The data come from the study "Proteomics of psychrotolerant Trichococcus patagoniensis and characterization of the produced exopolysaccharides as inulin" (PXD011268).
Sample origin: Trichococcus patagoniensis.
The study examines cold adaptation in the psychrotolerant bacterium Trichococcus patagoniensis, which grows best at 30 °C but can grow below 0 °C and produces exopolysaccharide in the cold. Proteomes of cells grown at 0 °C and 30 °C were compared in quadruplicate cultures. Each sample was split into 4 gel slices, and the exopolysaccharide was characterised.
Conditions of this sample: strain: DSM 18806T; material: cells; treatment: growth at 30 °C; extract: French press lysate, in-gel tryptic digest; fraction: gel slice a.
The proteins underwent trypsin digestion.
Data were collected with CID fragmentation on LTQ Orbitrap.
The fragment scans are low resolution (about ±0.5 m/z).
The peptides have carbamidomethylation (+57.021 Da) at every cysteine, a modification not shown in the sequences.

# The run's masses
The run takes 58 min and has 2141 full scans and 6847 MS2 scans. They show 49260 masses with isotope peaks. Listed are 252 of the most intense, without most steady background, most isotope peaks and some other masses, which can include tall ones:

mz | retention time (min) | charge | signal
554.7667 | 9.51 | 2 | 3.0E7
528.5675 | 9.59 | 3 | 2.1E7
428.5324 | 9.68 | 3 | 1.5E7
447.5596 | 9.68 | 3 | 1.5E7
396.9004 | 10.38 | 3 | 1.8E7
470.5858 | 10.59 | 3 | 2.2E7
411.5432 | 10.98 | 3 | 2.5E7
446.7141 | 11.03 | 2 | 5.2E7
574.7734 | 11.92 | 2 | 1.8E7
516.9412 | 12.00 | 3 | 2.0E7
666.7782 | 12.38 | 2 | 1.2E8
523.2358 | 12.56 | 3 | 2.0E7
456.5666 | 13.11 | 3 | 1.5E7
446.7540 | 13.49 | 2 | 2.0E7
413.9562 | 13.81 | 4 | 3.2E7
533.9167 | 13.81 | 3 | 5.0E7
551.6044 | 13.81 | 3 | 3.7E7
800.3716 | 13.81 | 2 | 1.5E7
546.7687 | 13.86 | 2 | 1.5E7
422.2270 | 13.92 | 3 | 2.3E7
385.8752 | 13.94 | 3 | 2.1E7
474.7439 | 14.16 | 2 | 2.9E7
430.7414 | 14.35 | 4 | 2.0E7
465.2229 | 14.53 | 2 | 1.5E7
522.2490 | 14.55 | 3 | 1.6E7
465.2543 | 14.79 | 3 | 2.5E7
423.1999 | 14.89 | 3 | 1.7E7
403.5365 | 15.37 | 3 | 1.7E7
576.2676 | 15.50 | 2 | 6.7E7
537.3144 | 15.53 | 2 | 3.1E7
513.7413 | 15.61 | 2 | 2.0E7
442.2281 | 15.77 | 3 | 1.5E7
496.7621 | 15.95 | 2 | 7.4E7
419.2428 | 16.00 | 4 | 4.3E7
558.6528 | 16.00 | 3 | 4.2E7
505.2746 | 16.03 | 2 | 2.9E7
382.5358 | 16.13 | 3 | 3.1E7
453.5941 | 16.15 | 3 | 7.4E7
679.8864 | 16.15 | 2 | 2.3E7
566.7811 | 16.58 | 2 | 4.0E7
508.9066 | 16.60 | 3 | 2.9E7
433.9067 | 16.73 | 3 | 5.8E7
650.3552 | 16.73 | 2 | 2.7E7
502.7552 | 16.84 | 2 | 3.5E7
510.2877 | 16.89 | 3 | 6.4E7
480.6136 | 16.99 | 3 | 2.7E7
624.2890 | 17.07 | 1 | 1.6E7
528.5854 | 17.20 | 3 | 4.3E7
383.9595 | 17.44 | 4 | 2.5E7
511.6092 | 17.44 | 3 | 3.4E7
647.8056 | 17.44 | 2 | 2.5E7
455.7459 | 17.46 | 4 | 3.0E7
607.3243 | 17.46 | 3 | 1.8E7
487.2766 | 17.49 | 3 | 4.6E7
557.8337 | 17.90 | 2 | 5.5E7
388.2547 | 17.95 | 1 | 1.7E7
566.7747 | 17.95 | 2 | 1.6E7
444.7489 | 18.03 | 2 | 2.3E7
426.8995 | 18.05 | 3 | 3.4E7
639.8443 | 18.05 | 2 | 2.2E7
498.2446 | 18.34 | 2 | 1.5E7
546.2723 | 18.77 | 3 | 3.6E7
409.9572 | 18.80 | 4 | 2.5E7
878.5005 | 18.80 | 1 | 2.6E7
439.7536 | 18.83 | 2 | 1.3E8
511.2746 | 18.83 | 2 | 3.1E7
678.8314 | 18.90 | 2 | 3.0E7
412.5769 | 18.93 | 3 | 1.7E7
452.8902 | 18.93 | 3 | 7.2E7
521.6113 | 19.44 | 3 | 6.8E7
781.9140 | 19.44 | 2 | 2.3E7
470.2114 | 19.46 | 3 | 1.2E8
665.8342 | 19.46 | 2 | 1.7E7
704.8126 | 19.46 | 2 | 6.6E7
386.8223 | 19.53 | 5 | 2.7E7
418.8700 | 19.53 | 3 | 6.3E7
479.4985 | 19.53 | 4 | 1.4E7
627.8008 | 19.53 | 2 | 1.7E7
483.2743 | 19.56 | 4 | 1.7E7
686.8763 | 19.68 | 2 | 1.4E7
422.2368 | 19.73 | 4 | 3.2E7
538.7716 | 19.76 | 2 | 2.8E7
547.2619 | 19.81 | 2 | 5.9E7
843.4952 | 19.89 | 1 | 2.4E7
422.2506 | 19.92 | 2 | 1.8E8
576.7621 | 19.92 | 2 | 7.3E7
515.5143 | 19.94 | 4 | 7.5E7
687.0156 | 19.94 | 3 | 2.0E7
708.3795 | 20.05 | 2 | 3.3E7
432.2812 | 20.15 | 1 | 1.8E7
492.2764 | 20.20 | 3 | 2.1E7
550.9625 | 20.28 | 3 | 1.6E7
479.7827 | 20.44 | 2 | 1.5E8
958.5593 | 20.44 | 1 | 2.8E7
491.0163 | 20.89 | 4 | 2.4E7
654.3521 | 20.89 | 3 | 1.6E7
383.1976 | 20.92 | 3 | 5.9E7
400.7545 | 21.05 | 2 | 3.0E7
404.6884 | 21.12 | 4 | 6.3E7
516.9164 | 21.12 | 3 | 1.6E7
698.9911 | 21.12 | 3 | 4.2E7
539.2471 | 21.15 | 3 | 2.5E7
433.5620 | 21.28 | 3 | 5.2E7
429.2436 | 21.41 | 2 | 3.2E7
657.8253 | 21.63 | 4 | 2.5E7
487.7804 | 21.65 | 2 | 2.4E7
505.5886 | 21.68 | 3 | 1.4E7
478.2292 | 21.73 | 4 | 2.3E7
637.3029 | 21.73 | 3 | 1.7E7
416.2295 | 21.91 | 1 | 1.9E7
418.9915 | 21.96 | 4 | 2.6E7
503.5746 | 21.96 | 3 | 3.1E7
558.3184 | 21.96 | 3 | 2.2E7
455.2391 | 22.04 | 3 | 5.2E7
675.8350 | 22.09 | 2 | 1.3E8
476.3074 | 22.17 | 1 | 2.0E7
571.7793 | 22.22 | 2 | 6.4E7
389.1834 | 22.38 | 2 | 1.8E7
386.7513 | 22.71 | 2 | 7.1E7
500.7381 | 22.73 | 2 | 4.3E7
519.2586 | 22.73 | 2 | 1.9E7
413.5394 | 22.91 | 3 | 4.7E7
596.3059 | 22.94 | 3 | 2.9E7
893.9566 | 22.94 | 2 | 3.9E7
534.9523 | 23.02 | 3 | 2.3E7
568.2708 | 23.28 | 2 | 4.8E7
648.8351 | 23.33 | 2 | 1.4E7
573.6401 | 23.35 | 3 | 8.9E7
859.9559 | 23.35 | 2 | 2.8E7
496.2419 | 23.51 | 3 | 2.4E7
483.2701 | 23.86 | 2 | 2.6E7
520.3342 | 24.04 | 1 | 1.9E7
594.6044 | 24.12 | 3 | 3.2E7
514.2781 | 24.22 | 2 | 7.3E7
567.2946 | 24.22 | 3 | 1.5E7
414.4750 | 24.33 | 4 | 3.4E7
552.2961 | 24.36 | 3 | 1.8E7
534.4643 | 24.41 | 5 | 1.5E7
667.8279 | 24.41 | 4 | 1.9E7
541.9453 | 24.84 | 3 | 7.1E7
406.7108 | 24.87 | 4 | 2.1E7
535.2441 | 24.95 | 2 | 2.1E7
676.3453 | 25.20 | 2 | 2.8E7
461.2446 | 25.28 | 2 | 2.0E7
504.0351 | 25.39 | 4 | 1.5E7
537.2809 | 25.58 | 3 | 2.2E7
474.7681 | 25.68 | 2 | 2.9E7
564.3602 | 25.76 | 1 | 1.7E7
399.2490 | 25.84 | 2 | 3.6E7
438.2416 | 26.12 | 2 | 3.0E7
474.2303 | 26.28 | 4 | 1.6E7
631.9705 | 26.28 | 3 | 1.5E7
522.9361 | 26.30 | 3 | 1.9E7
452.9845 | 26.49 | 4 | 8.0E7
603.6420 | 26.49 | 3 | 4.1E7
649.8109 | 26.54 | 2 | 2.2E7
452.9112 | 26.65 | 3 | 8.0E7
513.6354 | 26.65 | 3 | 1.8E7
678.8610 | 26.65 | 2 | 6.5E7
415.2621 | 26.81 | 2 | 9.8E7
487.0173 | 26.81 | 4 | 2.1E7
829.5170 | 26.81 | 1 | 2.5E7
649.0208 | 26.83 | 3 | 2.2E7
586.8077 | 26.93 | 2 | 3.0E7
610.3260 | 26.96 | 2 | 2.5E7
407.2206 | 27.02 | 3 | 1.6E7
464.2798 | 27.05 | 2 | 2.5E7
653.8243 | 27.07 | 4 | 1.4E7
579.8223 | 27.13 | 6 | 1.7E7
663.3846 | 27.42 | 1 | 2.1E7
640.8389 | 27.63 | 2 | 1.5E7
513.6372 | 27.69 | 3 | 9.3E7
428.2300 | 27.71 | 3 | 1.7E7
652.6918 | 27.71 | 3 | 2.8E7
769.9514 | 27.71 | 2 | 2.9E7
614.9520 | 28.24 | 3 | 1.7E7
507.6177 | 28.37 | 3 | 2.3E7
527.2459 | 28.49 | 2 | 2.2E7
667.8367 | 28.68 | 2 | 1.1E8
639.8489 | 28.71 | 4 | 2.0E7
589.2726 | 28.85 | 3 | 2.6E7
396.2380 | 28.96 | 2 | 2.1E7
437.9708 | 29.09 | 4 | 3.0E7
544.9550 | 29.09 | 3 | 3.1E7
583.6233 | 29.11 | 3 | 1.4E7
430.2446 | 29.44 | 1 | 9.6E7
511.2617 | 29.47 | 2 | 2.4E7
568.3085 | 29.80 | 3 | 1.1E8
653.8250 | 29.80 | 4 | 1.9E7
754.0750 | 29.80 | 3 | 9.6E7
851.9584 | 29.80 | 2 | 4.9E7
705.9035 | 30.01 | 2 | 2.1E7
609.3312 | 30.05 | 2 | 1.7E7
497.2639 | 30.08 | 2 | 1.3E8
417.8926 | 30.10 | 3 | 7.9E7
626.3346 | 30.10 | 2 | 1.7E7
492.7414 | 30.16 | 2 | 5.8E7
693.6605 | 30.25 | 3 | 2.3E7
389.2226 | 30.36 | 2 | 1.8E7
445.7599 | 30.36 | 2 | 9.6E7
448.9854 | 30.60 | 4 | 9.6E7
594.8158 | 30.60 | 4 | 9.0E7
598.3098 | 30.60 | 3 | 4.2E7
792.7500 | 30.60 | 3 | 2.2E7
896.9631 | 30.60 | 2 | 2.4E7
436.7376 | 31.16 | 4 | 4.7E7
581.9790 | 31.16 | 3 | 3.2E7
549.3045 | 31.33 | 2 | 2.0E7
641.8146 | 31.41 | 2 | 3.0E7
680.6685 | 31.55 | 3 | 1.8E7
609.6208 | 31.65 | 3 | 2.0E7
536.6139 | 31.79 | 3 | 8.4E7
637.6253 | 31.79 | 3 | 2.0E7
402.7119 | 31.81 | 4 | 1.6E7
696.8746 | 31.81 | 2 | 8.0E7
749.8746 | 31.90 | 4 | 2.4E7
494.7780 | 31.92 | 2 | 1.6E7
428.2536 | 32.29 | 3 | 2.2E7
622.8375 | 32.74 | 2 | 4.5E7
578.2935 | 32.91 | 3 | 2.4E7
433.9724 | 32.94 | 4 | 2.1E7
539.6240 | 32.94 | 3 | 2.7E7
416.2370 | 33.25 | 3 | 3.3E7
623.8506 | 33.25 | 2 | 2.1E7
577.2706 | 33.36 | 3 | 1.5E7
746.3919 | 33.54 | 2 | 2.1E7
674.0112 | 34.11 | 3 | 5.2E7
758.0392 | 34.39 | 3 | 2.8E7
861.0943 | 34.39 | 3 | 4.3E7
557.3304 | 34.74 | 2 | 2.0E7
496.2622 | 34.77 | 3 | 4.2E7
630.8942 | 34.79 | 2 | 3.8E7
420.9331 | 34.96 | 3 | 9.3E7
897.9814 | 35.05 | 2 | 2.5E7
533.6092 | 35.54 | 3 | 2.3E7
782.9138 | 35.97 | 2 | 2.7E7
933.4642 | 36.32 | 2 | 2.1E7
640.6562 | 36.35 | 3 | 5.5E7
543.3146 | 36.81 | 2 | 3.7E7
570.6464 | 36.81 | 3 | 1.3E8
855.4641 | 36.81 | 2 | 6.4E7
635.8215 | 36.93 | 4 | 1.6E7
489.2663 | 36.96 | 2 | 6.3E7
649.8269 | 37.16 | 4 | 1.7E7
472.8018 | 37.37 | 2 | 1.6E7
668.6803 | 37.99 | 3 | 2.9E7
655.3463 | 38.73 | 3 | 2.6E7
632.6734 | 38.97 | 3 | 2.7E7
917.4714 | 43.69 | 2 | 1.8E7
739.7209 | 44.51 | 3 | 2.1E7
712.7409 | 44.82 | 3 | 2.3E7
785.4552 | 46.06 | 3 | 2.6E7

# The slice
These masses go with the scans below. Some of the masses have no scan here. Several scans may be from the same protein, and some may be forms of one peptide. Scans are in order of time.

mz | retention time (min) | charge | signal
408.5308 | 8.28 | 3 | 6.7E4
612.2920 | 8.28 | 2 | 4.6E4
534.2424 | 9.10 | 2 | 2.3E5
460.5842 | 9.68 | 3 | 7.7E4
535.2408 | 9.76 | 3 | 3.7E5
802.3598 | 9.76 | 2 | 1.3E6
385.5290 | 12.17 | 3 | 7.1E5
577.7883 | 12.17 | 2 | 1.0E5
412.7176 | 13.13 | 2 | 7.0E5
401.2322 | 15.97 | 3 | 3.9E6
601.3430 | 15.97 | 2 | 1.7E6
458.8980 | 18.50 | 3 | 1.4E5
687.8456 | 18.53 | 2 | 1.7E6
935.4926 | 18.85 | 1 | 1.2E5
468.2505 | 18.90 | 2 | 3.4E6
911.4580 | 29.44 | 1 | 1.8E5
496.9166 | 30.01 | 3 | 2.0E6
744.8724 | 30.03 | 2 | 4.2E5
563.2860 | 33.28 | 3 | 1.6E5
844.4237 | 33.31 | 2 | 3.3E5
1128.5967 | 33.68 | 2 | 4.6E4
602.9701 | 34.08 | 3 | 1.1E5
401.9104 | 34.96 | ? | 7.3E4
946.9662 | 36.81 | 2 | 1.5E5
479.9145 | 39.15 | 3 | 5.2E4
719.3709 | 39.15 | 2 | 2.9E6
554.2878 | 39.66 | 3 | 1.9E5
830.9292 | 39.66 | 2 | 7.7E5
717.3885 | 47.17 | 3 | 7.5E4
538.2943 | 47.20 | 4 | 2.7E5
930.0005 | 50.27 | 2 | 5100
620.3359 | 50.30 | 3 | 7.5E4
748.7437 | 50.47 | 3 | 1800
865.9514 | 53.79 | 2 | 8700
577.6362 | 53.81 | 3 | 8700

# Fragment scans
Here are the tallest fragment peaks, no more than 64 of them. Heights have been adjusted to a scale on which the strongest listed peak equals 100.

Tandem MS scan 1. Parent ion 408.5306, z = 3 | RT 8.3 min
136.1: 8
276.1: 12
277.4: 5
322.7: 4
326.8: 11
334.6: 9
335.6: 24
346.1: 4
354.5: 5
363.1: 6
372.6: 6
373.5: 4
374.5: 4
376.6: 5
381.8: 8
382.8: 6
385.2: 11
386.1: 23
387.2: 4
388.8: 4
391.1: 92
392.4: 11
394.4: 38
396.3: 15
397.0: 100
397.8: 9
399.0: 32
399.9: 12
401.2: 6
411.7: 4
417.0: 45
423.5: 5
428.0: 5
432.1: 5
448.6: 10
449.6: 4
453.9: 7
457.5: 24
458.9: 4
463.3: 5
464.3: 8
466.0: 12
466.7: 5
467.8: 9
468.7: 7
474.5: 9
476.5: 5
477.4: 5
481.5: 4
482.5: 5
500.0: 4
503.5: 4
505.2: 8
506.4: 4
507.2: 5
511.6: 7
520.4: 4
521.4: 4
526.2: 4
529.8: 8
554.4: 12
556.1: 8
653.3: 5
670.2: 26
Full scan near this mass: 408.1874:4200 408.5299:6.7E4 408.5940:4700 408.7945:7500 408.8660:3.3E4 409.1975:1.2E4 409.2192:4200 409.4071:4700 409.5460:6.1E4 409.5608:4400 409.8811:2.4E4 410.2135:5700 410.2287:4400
Labelled peaks:
136.1,imm(Y)
276.1,y2
326.8,b6-H2O^2+
334.6,y5^2+
335.6,b6^2+
385.2,b3
391.1,y3
417.0,b7^2+
474.5,b8^2+
670.2,b6
Rank 1: RVEGNNYDTR
Probability: 98%
Source protein: Protein translocase subunit SecA (secA, A0A2T5IMH3)

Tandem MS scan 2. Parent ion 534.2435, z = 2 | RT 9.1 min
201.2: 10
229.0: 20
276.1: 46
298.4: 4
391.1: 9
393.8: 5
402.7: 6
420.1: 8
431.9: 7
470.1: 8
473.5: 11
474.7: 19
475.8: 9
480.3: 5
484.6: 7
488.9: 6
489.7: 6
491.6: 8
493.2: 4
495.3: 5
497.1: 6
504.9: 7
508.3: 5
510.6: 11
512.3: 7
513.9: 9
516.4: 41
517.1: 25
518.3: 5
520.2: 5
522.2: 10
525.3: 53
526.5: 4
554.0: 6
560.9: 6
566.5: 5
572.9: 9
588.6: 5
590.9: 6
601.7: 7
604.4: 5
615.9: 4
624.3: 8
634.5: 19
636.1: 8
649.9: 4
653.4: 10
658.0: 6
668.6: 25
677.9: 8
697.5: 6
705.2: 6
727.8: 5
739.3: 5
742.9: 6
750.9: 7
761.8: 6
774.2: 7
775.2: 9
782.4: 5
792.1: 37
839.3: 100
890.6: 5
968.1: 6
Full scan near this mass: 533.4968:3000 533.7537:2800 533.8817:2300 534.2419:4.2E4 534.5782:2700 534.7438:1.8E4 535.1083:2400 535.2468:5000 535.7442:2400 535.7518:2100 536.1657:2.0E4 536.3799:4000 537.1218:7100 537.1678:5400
Relative to scan 1, the neutral mass is about 156.10 Da lighter. The peaks in common include scan 1's y2 and y3. Moved by the same mass: that scan's b3 to 229.0 (b2 here).
Labelled peaks:
201.2,a2
229.0,b2
276.1,y2
391.1,y3
420.1,y7^2+
484.6,y8^2+
497.1,b5-NH3
525.3,precursor-H2O^2+
774.2,b7-H2O
775.2,b7-NH3
782.4,y6
792.1,b7
839.3,y7
Rank 1: VEGNNYDTR
Probability: 99%
Source protein: Protein translocase subunit SecA (secA, A0A2T5IMH3)

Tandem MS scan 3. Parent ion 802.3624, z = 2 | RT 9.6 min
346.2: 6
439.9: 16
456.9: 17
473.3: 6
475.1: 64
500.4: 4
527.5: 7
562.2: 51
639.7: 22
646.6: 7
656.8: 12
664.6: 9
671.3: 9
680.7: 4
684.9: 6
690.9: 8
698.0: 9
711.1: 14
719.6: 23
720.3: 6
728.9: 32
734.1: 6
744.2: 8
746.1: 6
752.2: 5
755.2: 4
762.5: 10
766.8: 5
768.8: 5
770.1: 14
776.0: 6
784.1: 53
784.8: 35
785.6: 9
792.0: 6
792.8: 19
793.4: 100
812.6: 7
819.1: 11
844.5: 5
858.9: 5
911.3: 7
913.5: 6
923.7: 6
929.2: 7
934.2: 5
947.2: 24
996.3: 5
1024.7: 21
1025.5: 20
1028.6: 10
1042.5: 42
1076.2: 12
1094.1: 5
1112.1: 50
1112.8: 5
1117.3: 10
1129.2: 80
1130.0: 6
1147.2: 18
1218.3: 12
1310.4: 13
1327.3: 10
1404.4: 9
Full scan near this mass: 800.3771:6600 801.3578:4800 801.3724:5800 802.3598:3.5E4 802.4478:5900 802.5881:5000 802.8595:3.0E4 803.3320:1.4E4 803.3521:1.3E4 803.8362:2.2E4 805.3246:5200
Labelled peaks:
439.9,b5-NH3
456.9,b5
475.1,y4
562.2,y5
690.9,y6
728.9,b14^2+
793.4,precursor-H2O^2+
819.1,y7
913.5,b9
929.2,y8-H2O
947.2,y8
1042.5,b10
1076.2,y9
1129.2,b11
1147.2,y10
1218.3,y11
1310.4,b13-NH3
1327.3,b13
1404.4,y13
Rank 1: QAADAAEKQESPTEE
Probability: 99%
Source protein: Protein translocase subunit SecA (secA, A0A2T5IMH3)

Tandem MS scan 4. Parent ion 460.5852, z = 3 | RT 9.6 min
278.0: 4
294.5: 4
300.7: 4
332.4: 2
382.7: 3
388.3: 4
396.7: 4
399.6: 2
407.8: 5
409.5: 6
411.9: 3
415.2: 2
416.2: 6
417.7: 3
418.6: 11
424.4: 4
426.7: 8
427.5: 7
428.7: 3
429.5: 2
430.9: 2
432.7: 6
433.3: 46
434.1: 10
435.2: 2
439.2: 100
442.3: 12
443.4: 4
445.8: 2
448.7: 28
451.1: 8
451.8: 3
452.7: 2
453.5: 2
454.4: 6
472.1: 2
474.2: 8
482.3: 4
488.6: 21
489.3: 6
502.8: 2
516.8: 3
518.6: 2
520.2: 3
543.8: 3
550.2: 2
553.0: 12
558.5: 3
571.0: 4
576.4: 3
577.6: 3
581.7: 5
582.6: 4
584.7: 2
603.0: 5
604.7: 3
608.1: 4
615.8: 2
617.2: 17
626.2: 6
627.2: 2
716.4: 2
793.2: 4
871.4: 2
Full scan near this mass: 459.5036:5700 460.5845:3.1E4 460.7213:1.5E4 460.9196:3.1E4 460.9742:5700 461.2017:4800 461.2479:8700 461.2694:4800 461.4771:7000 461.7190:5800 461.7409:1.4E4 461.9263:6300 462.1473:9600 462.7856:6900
Labelled peaks:
488.6,y8^2+
553.0,y9^2+
617.2,y10^2+ or b10^2+
716.4,y6
Rank 1: M[+15.9949]QKLM[+15.9949]EIQKAK
Probability: 99%
Source protein: Protein translocase subunit SecA (secA, A0A2T5IMH3)

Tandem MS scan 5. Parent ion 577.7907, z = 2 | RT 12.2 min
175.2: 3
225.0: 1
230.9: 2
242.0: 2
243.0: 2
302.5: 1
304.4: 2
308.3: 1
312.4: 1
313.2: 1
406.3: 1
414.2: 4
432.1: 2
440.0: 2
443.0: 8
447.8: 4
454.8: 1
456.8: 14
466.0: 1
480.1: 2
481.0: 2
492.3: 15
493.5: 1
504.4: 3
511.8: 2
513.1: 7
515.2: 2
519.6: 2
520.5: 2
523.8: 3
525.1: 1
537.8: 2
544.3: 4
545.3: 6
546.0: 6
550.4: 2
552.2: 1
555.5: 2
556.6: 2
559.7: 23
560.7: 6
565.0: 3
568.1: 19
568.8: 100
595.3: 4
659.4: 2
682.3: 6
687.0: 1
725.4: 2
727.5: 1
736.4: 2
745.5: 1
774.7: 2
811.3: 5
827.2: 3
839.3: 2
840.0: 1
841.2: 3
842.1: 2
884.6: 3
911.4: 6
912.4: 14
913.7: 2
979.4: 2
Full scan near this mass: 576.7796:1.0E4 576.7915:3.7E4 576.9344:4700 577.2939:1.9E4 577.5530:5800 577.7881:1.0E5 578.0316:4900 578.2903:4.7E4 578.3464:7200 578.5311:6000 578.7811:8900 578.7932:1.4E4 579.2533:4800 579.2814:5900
Labelled peaks:
175.2,y1
243.0,b2
414.2,y3-H2O
432.1,y3
456.8,y7^2+
568.8,precursor-H2O^2+
595.3,y4
682.3,y5
811.3,y6
912.4,y7
Rank 1: ELTESYKER
Probability: 99%
Source protein: Protein translocase subunit SecA (secA, A0A2T5IMH3)

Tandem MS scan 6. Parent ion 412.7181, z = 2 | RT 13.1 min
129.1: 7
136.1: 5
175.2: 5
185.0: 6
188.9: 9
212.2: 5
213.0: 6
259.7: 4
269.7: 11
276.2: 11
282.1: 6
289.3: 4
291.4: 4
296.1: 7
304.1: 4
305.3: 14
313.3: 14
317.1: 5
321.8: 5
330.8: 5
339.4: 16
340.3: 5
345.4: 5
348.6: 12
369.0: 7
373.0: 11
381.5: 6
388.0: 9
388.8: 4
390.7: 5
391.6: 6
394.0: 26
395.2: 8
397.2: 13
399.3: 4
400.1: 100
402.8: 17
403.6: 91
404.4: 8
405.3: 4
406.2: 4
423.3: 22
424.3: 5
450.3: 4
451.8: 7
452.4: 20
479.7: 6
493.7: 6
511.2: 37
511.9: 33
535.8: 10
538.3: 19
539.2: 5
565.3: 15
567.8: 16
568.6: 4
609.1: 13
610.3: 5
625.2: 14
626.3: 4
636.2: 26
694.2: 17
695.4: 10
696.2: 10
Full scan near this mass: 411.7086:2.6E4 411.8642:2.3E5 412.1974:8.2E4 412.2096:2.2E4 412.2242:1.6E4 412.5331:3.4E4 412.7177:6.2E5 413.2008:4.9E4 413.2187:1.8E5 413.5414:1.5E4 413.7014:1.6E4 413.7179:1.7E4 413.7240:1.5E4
Labelled peaks:
175.2,y1
188.9,b2
373.0,b4
403.6,precursor-H2O^2+
565.3,y4
636.2,y5
Rank 1: STALYNR
Probability: 98%
Source protein: Protein translocase subunit SecA (secA, A0A2T5IMH3)

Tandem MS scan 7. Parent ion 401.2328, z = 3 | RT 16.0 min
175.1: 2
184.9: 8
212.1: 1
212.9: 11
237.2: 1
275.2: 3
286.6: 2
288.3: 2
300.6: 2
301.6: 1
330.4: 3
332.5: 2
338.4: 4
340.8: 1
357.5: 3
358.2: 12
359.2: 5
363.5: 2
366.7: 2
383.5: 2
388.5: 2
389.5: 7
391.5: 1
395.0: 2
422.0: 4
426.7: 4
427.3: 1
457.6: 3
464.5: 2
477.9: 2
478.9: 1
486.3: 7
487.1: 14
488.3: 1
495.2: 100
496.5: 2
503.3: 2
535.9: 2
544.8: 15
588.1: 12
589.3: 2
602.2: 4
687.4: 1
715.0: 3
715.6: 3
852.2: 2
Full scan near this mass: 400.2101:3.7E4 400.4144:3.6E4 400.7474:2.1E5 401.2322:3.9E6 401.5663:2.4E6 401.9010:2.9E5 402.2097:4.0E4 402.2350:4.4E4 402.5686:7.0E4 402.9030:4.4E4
Labelled peaks:
184.9,a2
212.9,b2
300.6,b5^2+
330.4,y8^3+
358.2,b6^2+ or y6^2+
422.0,b7^2+
426.7,y7^2+
457.6,b8^2+
486.3,y8-H2O^2+
487.1,y4 or b4
495.2,y8^2+
544.8,y9^2+
602.2,y5
Rank 1: LVHHLDQALR
Probability: 99%
Source protein: Protein translocase subunit SecA (secA, A0A2T5IMH3)

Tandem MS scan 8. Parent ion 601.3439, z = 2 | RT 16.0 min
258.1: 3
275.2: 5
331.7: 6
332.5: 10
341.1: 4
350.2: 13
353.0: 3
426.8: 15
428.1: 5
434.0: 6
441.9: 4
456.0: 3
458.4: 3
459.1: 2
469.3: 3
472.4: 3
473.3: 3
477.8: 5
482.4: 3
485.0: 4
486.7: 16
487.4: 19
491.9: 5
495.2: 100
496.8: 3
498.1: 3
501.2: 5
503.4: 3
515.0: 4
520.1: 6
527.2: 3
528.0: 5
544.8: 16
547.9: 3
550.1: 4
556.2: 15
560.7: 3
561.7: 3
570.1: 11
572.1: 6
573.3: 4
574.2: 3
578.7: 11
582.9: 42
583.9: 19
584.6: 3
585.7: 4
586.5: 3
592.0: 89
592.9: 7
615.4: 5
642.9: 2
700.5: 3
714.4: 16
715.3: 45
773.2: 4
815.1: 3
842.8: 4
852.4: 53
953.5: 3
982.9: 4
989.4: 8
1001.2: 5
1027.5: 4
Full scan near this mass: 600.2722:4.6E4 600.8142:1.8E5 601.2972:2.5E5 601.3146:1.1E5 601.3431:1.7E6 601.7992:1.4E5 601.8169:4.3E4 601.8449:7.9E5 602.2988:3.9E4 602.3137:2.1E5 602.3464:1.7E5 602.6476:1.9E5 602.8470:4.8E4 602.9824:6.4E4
The same neutral mass as scan 7, in a different charge state and at about the same time. The peaks in common include that scan's y7^2+, y8^2+ and y9^2+.
Labelled peaks:
350.2,b3
426.8,y7^2+
487.4,y4 or b4
495.2,y8^2+
544.8,y9^2+
592.0,precursor-H2O^2+
715.3,y6
852.4,y7
989.4,y8
1027.5,b9
Rank 1: LVHHLDQALR
Probability: 99%
Source protein: Protein translocase subunit SecA (secA, A0A2T5IMH3)

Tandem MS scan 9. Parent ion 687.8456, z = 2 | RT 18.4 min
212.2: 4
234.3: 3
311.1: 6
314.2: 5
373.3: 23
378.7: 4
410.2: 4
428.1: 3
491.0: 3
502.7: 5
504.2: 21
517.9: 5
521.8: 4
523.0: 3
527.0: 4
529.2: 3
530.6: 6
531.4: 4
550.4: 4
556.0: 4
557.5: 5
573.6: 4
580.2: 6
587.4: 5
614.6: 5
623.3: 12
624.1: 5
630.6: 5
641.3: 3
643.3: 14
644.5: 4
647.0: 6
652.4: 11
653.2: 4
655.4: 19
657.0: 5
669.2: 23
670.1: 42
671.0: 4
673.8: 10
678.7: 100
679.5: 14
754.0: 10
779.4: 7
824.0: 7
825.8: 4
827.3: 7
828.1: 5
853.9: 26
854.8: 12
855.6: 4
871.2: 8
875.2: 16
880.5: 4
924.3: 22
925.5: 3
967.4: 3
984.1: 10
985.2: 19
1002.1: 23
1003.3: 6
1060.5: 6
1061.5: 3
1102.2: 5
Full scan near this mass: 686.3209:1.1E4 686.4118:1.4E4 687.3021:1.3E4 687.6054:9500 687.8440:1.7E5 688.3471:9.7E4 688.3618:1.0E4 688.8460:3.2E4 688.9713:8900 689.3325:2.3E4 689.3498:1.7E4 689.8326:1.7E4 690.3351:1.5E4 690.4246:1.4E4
Labelled peaks:
373.3,y3
504.2,y4
678.7,precursor-H2O^2+
871.2,b9
875.2,y8
985.2,b10-NH3 or y9-H2O
1002.1,b10
1060.5,y10
1061.5,y10 M+1
Rank 1: QSVGQGSNIMPTR
Probability: 99%
Source protein: Protein translocase subunit SecA (secA, A0A2T5IMH3)

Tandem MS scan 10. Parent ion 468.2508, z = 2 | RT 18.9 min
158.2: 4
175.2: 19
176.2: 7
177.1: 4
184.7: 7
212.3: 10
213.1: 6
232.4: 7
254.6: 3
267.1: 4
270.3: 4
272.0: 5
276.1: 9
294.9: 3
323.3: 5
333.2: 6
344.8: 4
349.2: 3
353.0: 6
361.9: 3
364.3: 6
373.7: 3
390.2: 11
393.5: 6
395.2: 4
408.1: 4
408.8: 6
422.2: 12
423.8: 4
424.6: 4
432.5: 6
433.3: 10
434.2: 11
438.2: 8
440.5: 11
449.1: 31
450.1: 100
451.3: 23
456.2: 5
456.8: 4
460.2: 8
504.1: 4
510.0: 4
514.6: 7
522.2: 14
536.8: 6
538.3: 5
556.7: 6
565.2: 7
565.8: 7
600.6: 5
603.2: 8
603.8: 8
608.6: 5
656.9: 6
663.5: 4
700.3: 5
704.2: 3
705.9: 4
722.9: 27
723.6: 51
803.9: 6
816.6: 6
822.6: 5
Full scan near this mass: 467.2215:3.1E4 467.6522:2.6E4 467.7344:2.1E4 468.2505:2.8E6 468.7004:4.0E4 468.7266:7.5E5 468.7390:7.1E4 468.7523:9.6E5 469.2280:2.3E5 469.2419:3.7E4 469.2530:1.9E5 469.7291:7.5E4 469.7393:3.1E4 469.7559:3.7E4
Labelled peaks:
158.2,y1-NH3
175.2,y1
232.4,y2
333.2,y3
438.2,b4-H2O
460.2,precursor-NH3^2+
603.2,b5
723.6,y6
822.6,y7
Rank 1: IVDQFTGR
Probability: 99%
Source protein: Protein translocase subunit SecA (secA, A0A2T5IMH3)

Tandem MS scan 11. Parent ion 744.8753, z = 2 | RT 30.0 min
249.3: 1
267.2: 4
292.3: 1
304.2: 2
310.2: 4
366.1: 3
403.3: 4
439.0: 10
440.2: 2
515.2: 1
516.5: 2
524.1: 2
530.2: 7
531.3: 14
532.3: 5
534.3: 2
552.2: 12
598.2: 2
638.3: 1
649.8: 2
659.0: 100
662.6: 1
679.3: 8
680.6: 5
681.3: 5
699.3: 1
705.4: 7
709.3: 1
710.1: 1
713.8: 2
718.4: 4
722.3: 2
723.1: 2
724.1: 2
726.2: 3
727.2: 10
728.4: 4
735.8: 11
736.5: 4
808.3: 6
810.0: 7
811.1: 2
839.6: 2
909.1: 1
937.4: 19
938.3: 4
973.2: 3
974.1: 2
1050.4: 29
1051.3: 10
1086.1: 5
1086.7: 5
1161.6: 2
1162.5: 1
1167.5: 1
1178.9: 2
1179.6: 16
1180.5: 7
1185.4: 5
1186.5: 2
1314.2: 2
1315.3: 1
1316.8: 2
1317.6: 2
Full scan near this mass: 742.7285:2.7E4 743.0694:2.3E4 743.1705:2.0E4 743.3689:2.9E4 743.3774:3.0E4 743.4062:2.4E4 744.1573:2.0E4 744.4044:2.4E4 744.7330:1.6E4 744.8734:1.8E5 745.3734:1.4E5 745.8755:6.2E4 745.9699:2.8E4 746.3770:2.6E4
Labelled peaks:
310.2,b3
403.3,y3
439.0,b4
440.2,b4 M+1
534.3,b5-H2O
552.2,b5
659.0,y10^2+
679.3,y5
681.3,b6
735.8,precursor-H2O^2+
808.3,y6
937.4,y7
938.3,y7 M+1
973.2,b8
974.1,b8 M+1
1050.4,y8
1051.3,y8 M+1
1161.6,y9-H2O
1167.5,b10-H2O
1179.6,y9
1180.5,y9 M+1
1185.4,b10
1186.5,b10 M+1
Rank 1: TAHEIEEYLVER
Probability: 99%
Source protein: Protein translocase subunit SecA (secA, A0A2T5IMH3)

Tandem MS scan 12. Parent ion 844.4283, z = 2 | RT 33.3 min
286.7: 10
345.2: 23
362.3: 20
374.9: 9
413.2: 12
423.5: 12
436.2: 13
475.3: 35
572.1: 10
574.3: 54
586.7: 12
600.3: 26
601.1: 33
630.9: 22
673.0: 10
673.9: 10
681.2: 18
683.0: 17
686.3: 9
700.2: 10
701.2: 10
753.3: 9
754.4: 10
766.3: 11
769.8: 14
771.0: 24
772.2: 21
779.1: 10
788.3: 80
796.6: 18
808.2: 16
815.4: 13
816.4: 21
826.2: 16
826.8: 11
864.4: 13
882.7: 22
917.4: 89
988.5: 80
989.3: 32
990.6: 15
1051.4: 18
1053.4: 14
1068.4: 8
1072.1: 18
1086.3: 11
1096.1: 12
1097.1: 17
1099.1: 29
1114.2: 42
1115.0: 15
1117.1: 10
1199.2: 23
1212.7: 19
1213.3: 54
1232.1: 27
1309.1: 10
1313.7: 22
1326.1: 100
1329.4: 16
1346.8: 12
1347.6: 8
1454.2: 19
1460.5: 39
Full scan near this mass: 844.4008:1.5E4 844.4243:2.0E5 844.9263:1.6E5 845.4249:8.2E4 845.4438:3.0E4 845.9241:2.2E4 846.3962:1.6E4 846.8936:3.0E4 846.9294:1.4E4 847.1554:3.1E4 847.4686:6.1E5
Labelled peaks:
362.3,y3
475.3,y4
574.3,y5
700.2,b6
753.3,b7-H2O
771.0,b7
788.3,y7
917.4,y8
988.5,y9
989.3,y9 M+1
1114.2,b10
1213.3,b11
1329.4,y12-H2O
1460.5,y13
Rank 1: LNLDDEAEDVVIQSK
Probability: 99%
Source protein: Protein translocase subunit SecA (secA, A0A2T5IMH3)

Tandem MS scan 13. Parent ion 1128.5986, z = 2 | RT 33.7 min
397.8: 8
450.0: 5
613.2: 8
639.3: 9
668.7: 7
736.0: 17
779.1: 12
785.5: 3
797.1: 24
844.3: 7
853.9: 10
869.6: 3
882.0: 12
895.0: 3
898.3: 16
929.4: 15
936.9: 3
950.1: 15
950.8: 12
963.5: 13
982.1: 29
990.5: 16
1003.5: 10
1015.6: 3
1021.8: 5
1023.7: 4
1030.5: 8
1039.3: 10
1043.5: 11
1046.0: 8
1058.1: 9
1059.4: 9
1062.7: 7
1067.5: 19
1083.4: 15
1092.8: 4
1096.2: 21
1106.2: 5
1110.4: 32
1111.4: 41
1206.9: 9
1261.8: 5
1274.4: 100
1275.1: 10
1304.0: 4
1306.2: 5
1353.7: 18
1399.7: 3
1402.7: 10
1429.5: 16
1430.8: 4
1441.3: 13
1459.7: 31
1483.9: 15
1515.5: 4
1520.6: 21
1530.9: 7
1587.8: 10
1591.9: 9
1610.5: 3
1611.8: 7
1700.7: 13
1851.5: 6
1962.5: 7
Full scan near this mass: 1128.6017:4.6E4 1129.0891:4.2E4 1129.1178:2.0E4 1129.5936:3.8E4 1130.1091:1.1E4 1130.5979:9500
Labelled peaks:
450.0,y4
736.0,y7
779.1,b8-H2O
797.1,b8
898.3,y19-H2O^2+
950.1,y9
982.1,b10
1274.4,y13
1402.7,y14
1441.3,y15-H2O
1459.7,y15
1520.6,b16
1700.7,y18
Rank 1: EAEIIIGAGQPGAVTIATNM[+15.9949]AGR
Probability: 90%
Source protein: Protein translocase subunit SecA (secA, A0A2T5IMH3)

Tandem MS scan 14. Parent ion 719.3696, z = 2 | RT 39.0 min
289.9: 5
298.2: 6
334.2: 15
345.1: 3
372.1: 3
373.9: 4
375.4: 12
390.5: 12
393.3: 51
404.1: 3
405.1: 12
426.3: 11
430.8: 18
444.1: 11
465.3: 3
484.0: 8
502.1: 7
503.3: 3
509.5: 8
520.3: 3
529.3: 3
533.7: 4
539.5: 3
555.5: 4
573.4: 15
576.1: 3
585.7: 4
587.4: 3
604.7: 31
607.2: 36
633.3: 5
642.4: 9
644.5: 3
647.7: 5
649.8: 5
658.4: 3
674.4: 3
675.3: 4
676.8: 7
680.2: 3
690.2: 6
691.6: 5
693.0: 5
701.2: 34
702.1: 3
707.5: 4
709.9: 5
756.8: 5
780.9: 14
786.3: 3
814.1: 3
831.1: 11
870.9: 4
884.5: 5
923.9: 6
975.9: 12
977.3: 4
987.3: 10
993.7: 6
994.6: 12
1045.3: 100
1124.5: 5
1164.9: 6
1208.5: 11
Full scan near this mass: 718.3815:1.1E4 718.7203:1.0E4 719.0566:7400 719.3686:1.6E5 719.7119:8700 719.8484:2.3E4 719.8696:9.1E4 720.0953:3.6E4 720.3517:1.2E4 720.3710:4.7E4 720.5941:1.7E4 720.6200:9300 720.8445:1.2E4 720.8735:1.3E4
Labelled peaks:
393.3,b3
444.1,y4
604.7,y10^2+
607.2,y5
690.2,a6
701.2,b6-NH3
702.1,b6-NH3 M+1
814.1,b7-NH3
831.1,b7
977.3,b8-NH3
1045.3,y9
1208.5,y10
Rank 1: NDYPDLLYPSLK
Probability: 90%
Source protein: Protein translocase subunit SecA (secA, A0A2T5IMH3)

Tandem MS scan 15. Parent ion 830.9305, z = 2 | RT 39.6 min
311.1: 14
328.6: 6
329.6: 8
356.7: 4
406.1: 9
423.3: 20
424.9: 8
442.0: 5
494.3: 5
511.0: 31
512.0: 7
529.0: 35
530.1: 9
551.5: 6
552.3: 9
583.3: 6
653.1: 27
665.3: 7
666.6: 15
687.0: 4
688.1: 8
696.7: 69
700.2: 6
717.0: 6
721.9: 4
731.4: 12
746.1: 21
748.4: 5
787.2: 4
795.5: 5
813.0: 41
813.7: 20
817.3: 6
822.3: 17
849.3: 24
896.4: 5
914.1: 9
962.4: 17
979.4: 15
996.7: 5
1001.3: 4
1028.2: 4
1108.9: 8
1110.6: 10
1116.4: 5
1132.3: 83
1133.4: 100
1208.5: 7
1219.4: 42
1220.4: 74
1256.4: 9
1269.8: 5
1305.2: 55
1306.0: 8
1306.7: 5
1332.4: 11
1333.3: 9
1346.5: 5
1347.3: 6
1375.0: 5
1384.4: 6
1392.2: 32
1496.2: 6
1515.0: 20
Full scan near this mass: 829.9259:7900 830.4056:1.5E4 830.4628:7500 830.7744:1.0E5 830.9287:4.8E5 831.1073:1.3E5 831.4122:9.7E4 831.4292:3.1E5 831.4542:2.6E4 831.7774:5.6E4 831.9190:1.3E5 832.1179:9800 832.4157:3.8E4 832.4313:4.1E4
Labelled peaks:
311.1,b3-H2O
406.1,y3-NH3
423.3,y3
424.9,b4-NH3
442.0,b4
511.0,b5-H2O
529.0,b5
530.1,b5 M+1
552.3,y4
665.3,y5
666.6,y11^2+
979.4,b9-NH3
1132.3,y9
1219.4,y10
1220.4,b11-H2O
1332.4,y11
1333.3,y11 M+1
Rank 1: EAQLSPEQILEFEK
Probability: 99%
Source protein: Protein translocase subunit SecA (secA, A0A2T5IMH3)

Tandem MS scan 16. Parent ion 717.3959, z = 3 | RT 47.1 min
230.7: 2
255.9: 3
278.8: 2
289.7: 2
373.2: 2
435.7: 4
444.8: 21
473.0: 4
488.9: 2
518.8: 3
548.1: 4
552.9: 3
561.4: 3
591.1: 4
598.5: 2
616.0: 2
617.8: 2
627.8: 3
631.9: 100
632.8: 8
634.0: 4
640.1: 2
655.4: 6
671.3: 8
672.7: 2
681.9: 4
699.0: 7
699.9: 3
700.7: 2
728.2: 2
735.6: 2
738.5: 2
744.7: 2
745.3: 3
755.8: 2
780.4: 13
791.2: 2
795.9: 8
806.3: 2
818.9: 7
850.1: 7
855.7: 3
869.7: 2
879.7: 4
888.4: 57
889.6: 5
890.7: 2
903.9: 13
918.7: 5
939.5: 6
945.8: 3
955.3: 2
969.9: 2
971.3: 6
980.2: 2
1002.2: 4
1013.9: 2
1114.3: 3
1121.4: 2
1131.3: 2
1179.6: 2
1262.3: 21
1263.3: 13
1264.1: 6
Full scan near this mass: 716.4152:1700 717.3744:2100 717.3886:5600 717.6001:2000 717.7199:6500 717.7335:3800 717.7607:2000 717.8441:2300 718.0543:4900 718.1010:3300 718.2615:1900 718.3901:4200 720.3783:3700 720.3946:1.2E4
Labelled peaks:
444.8,y8^2+
518.8,b9^2+
591.1,y5
631.9,b11^2+
780.4,b14^2+
806.3,b7
888.4,y8
1262.3,b11
1263.3,b11 M+1
Rank 1: YKKGESLDDLLPEAFAVVR
Probability: 90%
Source protein: Protein translocase subunit SecA (secA, A0A2T5IMH3)

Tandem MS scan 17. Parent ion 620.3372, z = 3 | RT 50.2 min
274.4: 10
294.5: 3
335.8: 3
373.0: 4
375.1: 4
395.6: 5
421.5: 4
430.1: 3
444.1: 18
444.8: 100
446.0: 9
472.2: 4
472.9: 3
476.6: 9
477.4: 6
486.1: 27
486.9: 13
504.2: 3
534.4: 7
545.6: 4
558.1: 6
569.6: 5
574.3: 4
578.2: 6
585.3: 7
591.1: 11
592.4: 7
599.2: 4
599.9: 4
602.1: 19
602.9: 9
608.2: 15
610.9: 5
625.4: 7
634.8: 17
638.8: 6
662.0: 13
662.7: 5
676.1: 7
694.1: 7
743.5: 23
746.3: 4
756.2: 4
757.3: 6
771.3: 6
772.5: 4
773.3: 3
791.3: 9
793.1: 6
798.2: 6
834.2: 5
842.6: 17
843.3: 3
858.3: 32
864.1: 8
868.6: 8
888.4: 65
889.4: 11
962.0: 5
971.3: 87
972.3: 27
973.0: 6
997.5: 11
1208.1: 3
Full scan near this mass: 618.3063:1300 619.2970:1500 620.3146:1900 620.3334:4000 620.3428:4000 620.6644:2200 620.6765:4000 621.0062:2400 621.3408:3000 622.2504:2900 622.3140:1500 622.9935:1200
Against scan 16, this peptide measures about 291.18 Da lighter. Recurring here: that scan's y5, y8 and y8^2+. Moved by the same mass, divided by the ion's charge: scan 16's b11 to 971.3 (b9 here), b11^2+ to 486.1 (b9^2+ here), b14^2+ to 634.8 (b12^2+ here).
Labelled peaks:
444.1,y4
444.8,y8^2+
486.1,b9^2+
591.1,y5
599.2,b11^2+
602.1,a6
634.8,b12^2+
662.0,y6
743.5,b14^2+
791.3,y7
842.6,b16^2+
858.3,b8
888.4,y8
889.4,y8 M+1
971.3,b9
972.3,b9 M+1
Rank 1: KGESLDDLLPEAFAVVR
Probability: 99%
Source protein: Protein translocase subunit SecA (secA, A0A2T5IMH3)

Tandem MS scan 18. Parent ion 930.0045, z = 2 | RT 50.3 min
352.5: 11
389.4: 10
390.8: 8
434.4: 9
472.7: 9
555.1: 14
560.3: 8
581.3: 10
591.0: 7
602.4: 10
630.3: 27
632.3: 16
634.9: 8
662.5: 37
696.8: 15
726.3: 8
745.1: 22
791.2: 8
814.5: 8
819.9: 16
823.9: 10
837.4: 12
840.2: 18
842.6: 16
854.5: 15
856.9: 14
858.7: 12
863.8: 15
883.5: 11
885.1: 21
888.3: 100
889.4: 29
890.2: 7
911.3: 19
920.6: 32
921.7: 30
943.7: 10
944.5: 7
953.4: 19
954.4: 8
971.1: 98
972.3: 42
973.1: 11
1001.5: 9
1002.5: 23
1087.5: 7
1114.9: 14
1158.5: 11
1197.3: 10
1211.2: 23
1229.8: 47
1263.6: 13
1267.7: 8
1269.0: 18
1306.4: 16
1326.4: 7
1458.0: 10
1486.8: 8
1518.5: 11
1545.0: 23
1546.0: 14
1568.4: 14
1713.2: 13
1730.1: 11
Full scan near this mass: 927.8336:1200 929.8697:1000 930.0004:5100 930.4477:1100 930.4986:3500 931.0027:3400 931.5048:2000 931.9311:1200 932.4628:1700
Same neutral mass as scan 17, in a different charge state and at about the same time. Shared peaks include scan 17's b8, b12^2+, y7 and y8.
Labelled peaks:
602.4,a6
630.3,b6
634.9,b12^2+
662.5,y6
791.2,y7
837.4,y15^2+
858.7,b8
888.3,y8
889.4,y8 M+1
920.6,precursor-H2O^2+
1001.5,y9
1114.9,y10
1229.8,y11
1458.0,y13
1486.8,b14
1545.0,y14
1546.0,y14 M+1
Rank 1: KGESLDDLLPEAFAVVR
Probability: 99%
Source protein: Protein translocase subunit SecA (secA, A0A2T5IMH3)

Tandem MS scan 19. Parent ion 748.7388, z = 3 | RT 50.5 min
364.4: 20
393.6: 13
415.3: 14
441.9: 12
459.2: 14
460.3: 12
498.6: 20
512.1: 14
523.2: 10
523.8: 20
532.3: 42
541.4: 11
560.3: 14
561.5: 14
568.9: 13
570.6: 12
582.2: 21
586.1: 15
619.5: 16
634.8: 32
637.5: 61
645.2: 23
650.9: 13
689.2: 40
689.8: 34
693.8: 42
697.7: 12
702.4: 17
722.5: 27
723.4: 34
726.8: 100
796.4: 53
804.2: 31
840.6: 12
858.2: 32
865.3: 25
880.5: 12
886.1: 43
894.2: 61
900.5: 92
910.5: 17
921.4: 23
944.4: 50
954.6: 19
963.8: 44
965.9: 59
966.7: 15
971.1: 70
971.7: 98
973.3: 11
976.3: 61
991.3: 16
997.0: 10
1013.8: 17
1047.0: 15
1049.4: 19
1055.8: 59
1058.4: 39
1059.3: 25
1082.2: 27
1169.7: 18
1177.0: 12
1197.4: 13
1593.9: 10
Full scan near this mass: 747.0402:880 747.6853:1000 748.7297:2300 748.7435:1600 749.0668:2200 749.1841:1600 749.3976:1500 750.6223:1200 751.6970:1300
Against scan 17, this peptide measures about 385.20 Da heavier. The peaks in common include that scan's b8, b9 and b12^2+. Moved by the same mass, divided by the ion's charge: scan 17's y5 to 976.3 (y9 here), y8^2+ to 637.5 (y12^2+ here).
Labelled peaks:
415.3,y8^2+
560.3,y5
634.8,b12^2+
637.5,y12^2+
693.8,y13^2+
858.2,b8
865.3,y16^2+
965.9,y18^2+
971.1,b9
976.3,y9
1013.8,b19^2+
1049.4,b20^2+ or y20-H2O^2+
1058.4,y20^2+
1197.4,b11
Rank 1: KGESLDDLLPEAFAVVREGAK
Probability: 99%
Source protein: Protein translocase subunit SecA (secA, A0A2T5IMH3)

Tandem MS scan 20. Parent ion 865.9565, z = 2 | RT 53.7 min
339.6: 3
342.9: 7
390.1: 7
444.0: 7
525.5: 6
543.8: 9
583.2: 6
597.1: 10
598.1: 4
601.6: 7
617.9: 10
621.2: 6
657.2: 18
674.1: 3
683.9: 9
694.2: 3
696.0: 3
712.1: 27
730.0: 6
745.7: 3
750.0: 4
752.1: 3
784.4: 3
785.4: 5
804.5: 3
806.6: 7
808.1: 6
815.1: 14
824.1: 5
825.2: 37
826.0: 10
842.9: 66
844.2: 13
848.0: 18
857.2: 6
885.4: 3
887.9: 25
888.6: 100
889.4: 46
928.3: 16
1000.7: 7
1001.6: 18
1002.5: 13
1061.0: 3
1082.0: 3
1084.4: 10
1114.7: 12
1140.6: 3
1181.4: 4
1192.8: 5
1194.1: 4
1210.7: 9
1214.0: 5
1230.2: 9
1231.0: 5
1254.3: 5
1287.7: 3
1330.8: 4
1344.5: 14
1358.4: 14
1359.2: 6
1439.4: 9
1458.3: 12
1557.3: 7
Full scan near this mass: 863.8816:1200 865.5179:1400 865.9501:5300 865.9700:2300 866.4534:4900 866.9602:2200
Against scan 18, this peptide measures about 128.10 Da lighter. Recurring here: scan 18's y8, y9 and y10.
Labelled peaks:
857.2,precursor-H2O^2+
888.6,y8
1001.6,y9
1002.5,y9 M+1
1114.7,y10
1140.6,b11
1287.7,b12
1330.8,a13
1344.5,y12
Rank 1: GESLDDLLPEAFAVVR
Probability: 99%
Source protein: Protein translocase subunit SecA (secA, A0A2T5IMH3)

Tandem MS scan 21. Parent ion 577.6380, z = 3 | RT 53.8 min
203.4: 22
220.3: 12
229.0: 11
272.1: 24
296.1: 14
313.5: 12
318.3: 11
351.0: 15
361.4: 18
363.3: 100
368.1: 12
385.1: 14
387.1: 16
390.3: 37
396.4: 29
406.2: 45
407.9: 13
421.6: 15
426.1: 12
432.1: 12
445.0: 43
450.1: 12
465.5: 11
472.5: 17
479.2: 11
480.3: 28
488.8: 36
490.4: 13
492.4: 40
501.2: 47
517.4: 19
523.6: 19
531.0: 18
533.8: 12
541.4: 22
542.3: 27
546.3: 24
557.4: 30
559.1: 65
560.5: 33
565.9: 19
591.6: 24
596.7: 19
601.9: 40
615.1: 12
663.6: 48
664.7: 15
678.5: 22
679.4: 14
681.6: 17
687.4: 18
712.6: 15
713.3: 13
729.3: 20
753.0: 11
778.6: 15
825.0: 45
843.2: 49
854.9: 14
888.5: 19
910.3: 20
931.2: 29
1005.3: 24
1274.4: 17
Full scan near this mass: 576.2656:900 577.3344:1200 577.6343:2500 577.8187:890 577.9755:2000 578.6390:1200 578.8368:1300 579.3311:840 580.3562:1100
Compared with scan 16, the neutral mass is about 419.27 Da lighter. The peaks in common include that scan's y8 and y8^2+. Shifted by that mass: scan 16's b7 to 387.1 (b4 here).
Labelled peaks:
387.1,b4
396.4,y7^2+
445.0,y8^2+
492.4,y9-H2O^2+
501.2,y9^2+
729.3,y13^2+ or b14^2+
888.5,y8
Rank 1: GESLDDLLPEAFAVVR
Probability: 99%
Source protein: Protein translocase subunit SecA (secA, A0A2T5IMH3)

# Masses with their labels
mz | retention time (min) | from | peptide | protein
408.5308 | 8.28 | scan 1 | RVEGNNYDTR | secA
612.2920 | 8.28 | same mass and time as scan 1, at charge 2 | RVEGNNYDTR | secA
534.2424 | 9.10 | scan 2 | VEGNNYDTR | secA
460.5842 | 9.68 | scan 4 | M[+15.9949]QKLM[+15.9949]EIQKAK | secA
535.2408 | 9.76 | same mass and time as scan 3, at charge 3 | QAADAAEKQESPTEE | secA
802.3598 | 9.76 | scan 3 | QAADAAEKQESPTEE | secA
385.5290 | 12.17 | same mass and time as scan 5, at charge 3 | ELTESYKER | secA
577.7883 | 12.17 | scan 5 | ELTESYKER | secA
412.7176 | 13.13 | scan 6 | STALYNR | secA
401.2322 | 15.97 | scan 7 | LVHHLDQALR | secA
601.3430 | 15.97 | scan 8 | LVHHLDQALR | secA
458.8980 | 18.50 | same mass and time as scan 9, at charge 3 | QSVGQGSNIMPTR | secA
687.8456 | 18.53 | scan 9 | QSVGQGSNIMPTR | secA
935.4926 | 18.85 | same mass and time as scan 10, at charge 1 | IVDQFTGR | secA
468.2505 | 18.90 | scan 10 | IVDQFTGR | secA
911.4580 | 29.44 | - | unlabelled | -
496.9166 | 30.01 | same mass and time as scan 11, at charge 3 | TAHEIEEYLVER | secA
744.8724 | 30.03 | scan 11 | TAHEIEEYLVER | secA
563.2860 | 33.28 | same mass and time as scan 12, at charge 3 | LNLDDEAEDVVIQSK | secA
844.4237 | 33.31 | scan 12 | LNLDDEAEDVVIQSK | secA
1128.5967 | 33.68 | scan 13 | EAEIIIGAGQPGAVTIATNM[+15.9949]AGR | secA
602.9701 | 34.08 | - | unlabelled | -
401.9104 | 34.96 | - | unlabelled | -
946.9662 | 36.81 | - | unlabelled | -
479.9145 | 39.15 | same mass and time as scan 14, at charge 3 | NDYPDLLYPSLK | secA
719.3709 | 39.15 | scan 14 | NDYPDLLYPSLK | secA
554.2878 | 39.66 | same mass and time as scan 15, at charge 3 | EAQLSPEQILEFEK | secA
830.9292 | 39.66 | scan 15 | EAQLSPEQILEFEK | secA
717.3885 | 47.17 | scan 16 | YKKGESLDDLLPEAFAVVR | secA
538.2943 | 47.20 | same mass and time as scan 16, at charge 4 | YKKGESLDDLLPEAFAVVR | secA
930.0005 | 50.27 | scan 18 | KGESLDDLLPEAFAVVR | secA
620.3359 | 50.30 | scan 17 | KGESLDDLLPEAFAVVR | secA
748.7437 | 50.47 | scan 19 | KGESLDDLLPEAFAVVREGAK | secA
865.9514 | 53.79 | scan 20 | GESLDDLLPEAFAVVR | secA
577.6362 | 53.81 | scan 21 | GESLDDLLPEAFAVVR | secA

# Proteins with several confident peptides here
- Scans 1, 2, 3, 4, 5, 6, 7, 8, 9, 10, 11, 12, 13, 14, 15, 16, 17, 18, 19, 20 and 21: 18 peptides of Protein translocase subunit SecA (secA, A0A2T5IMH3). These scans cover residues 43-74, 230-236, 286-295, 315-322, 401-412, 467-489, 561-575, 587-596, 682-693, 702-715, 789-801 and 824-849 of its 849 residues.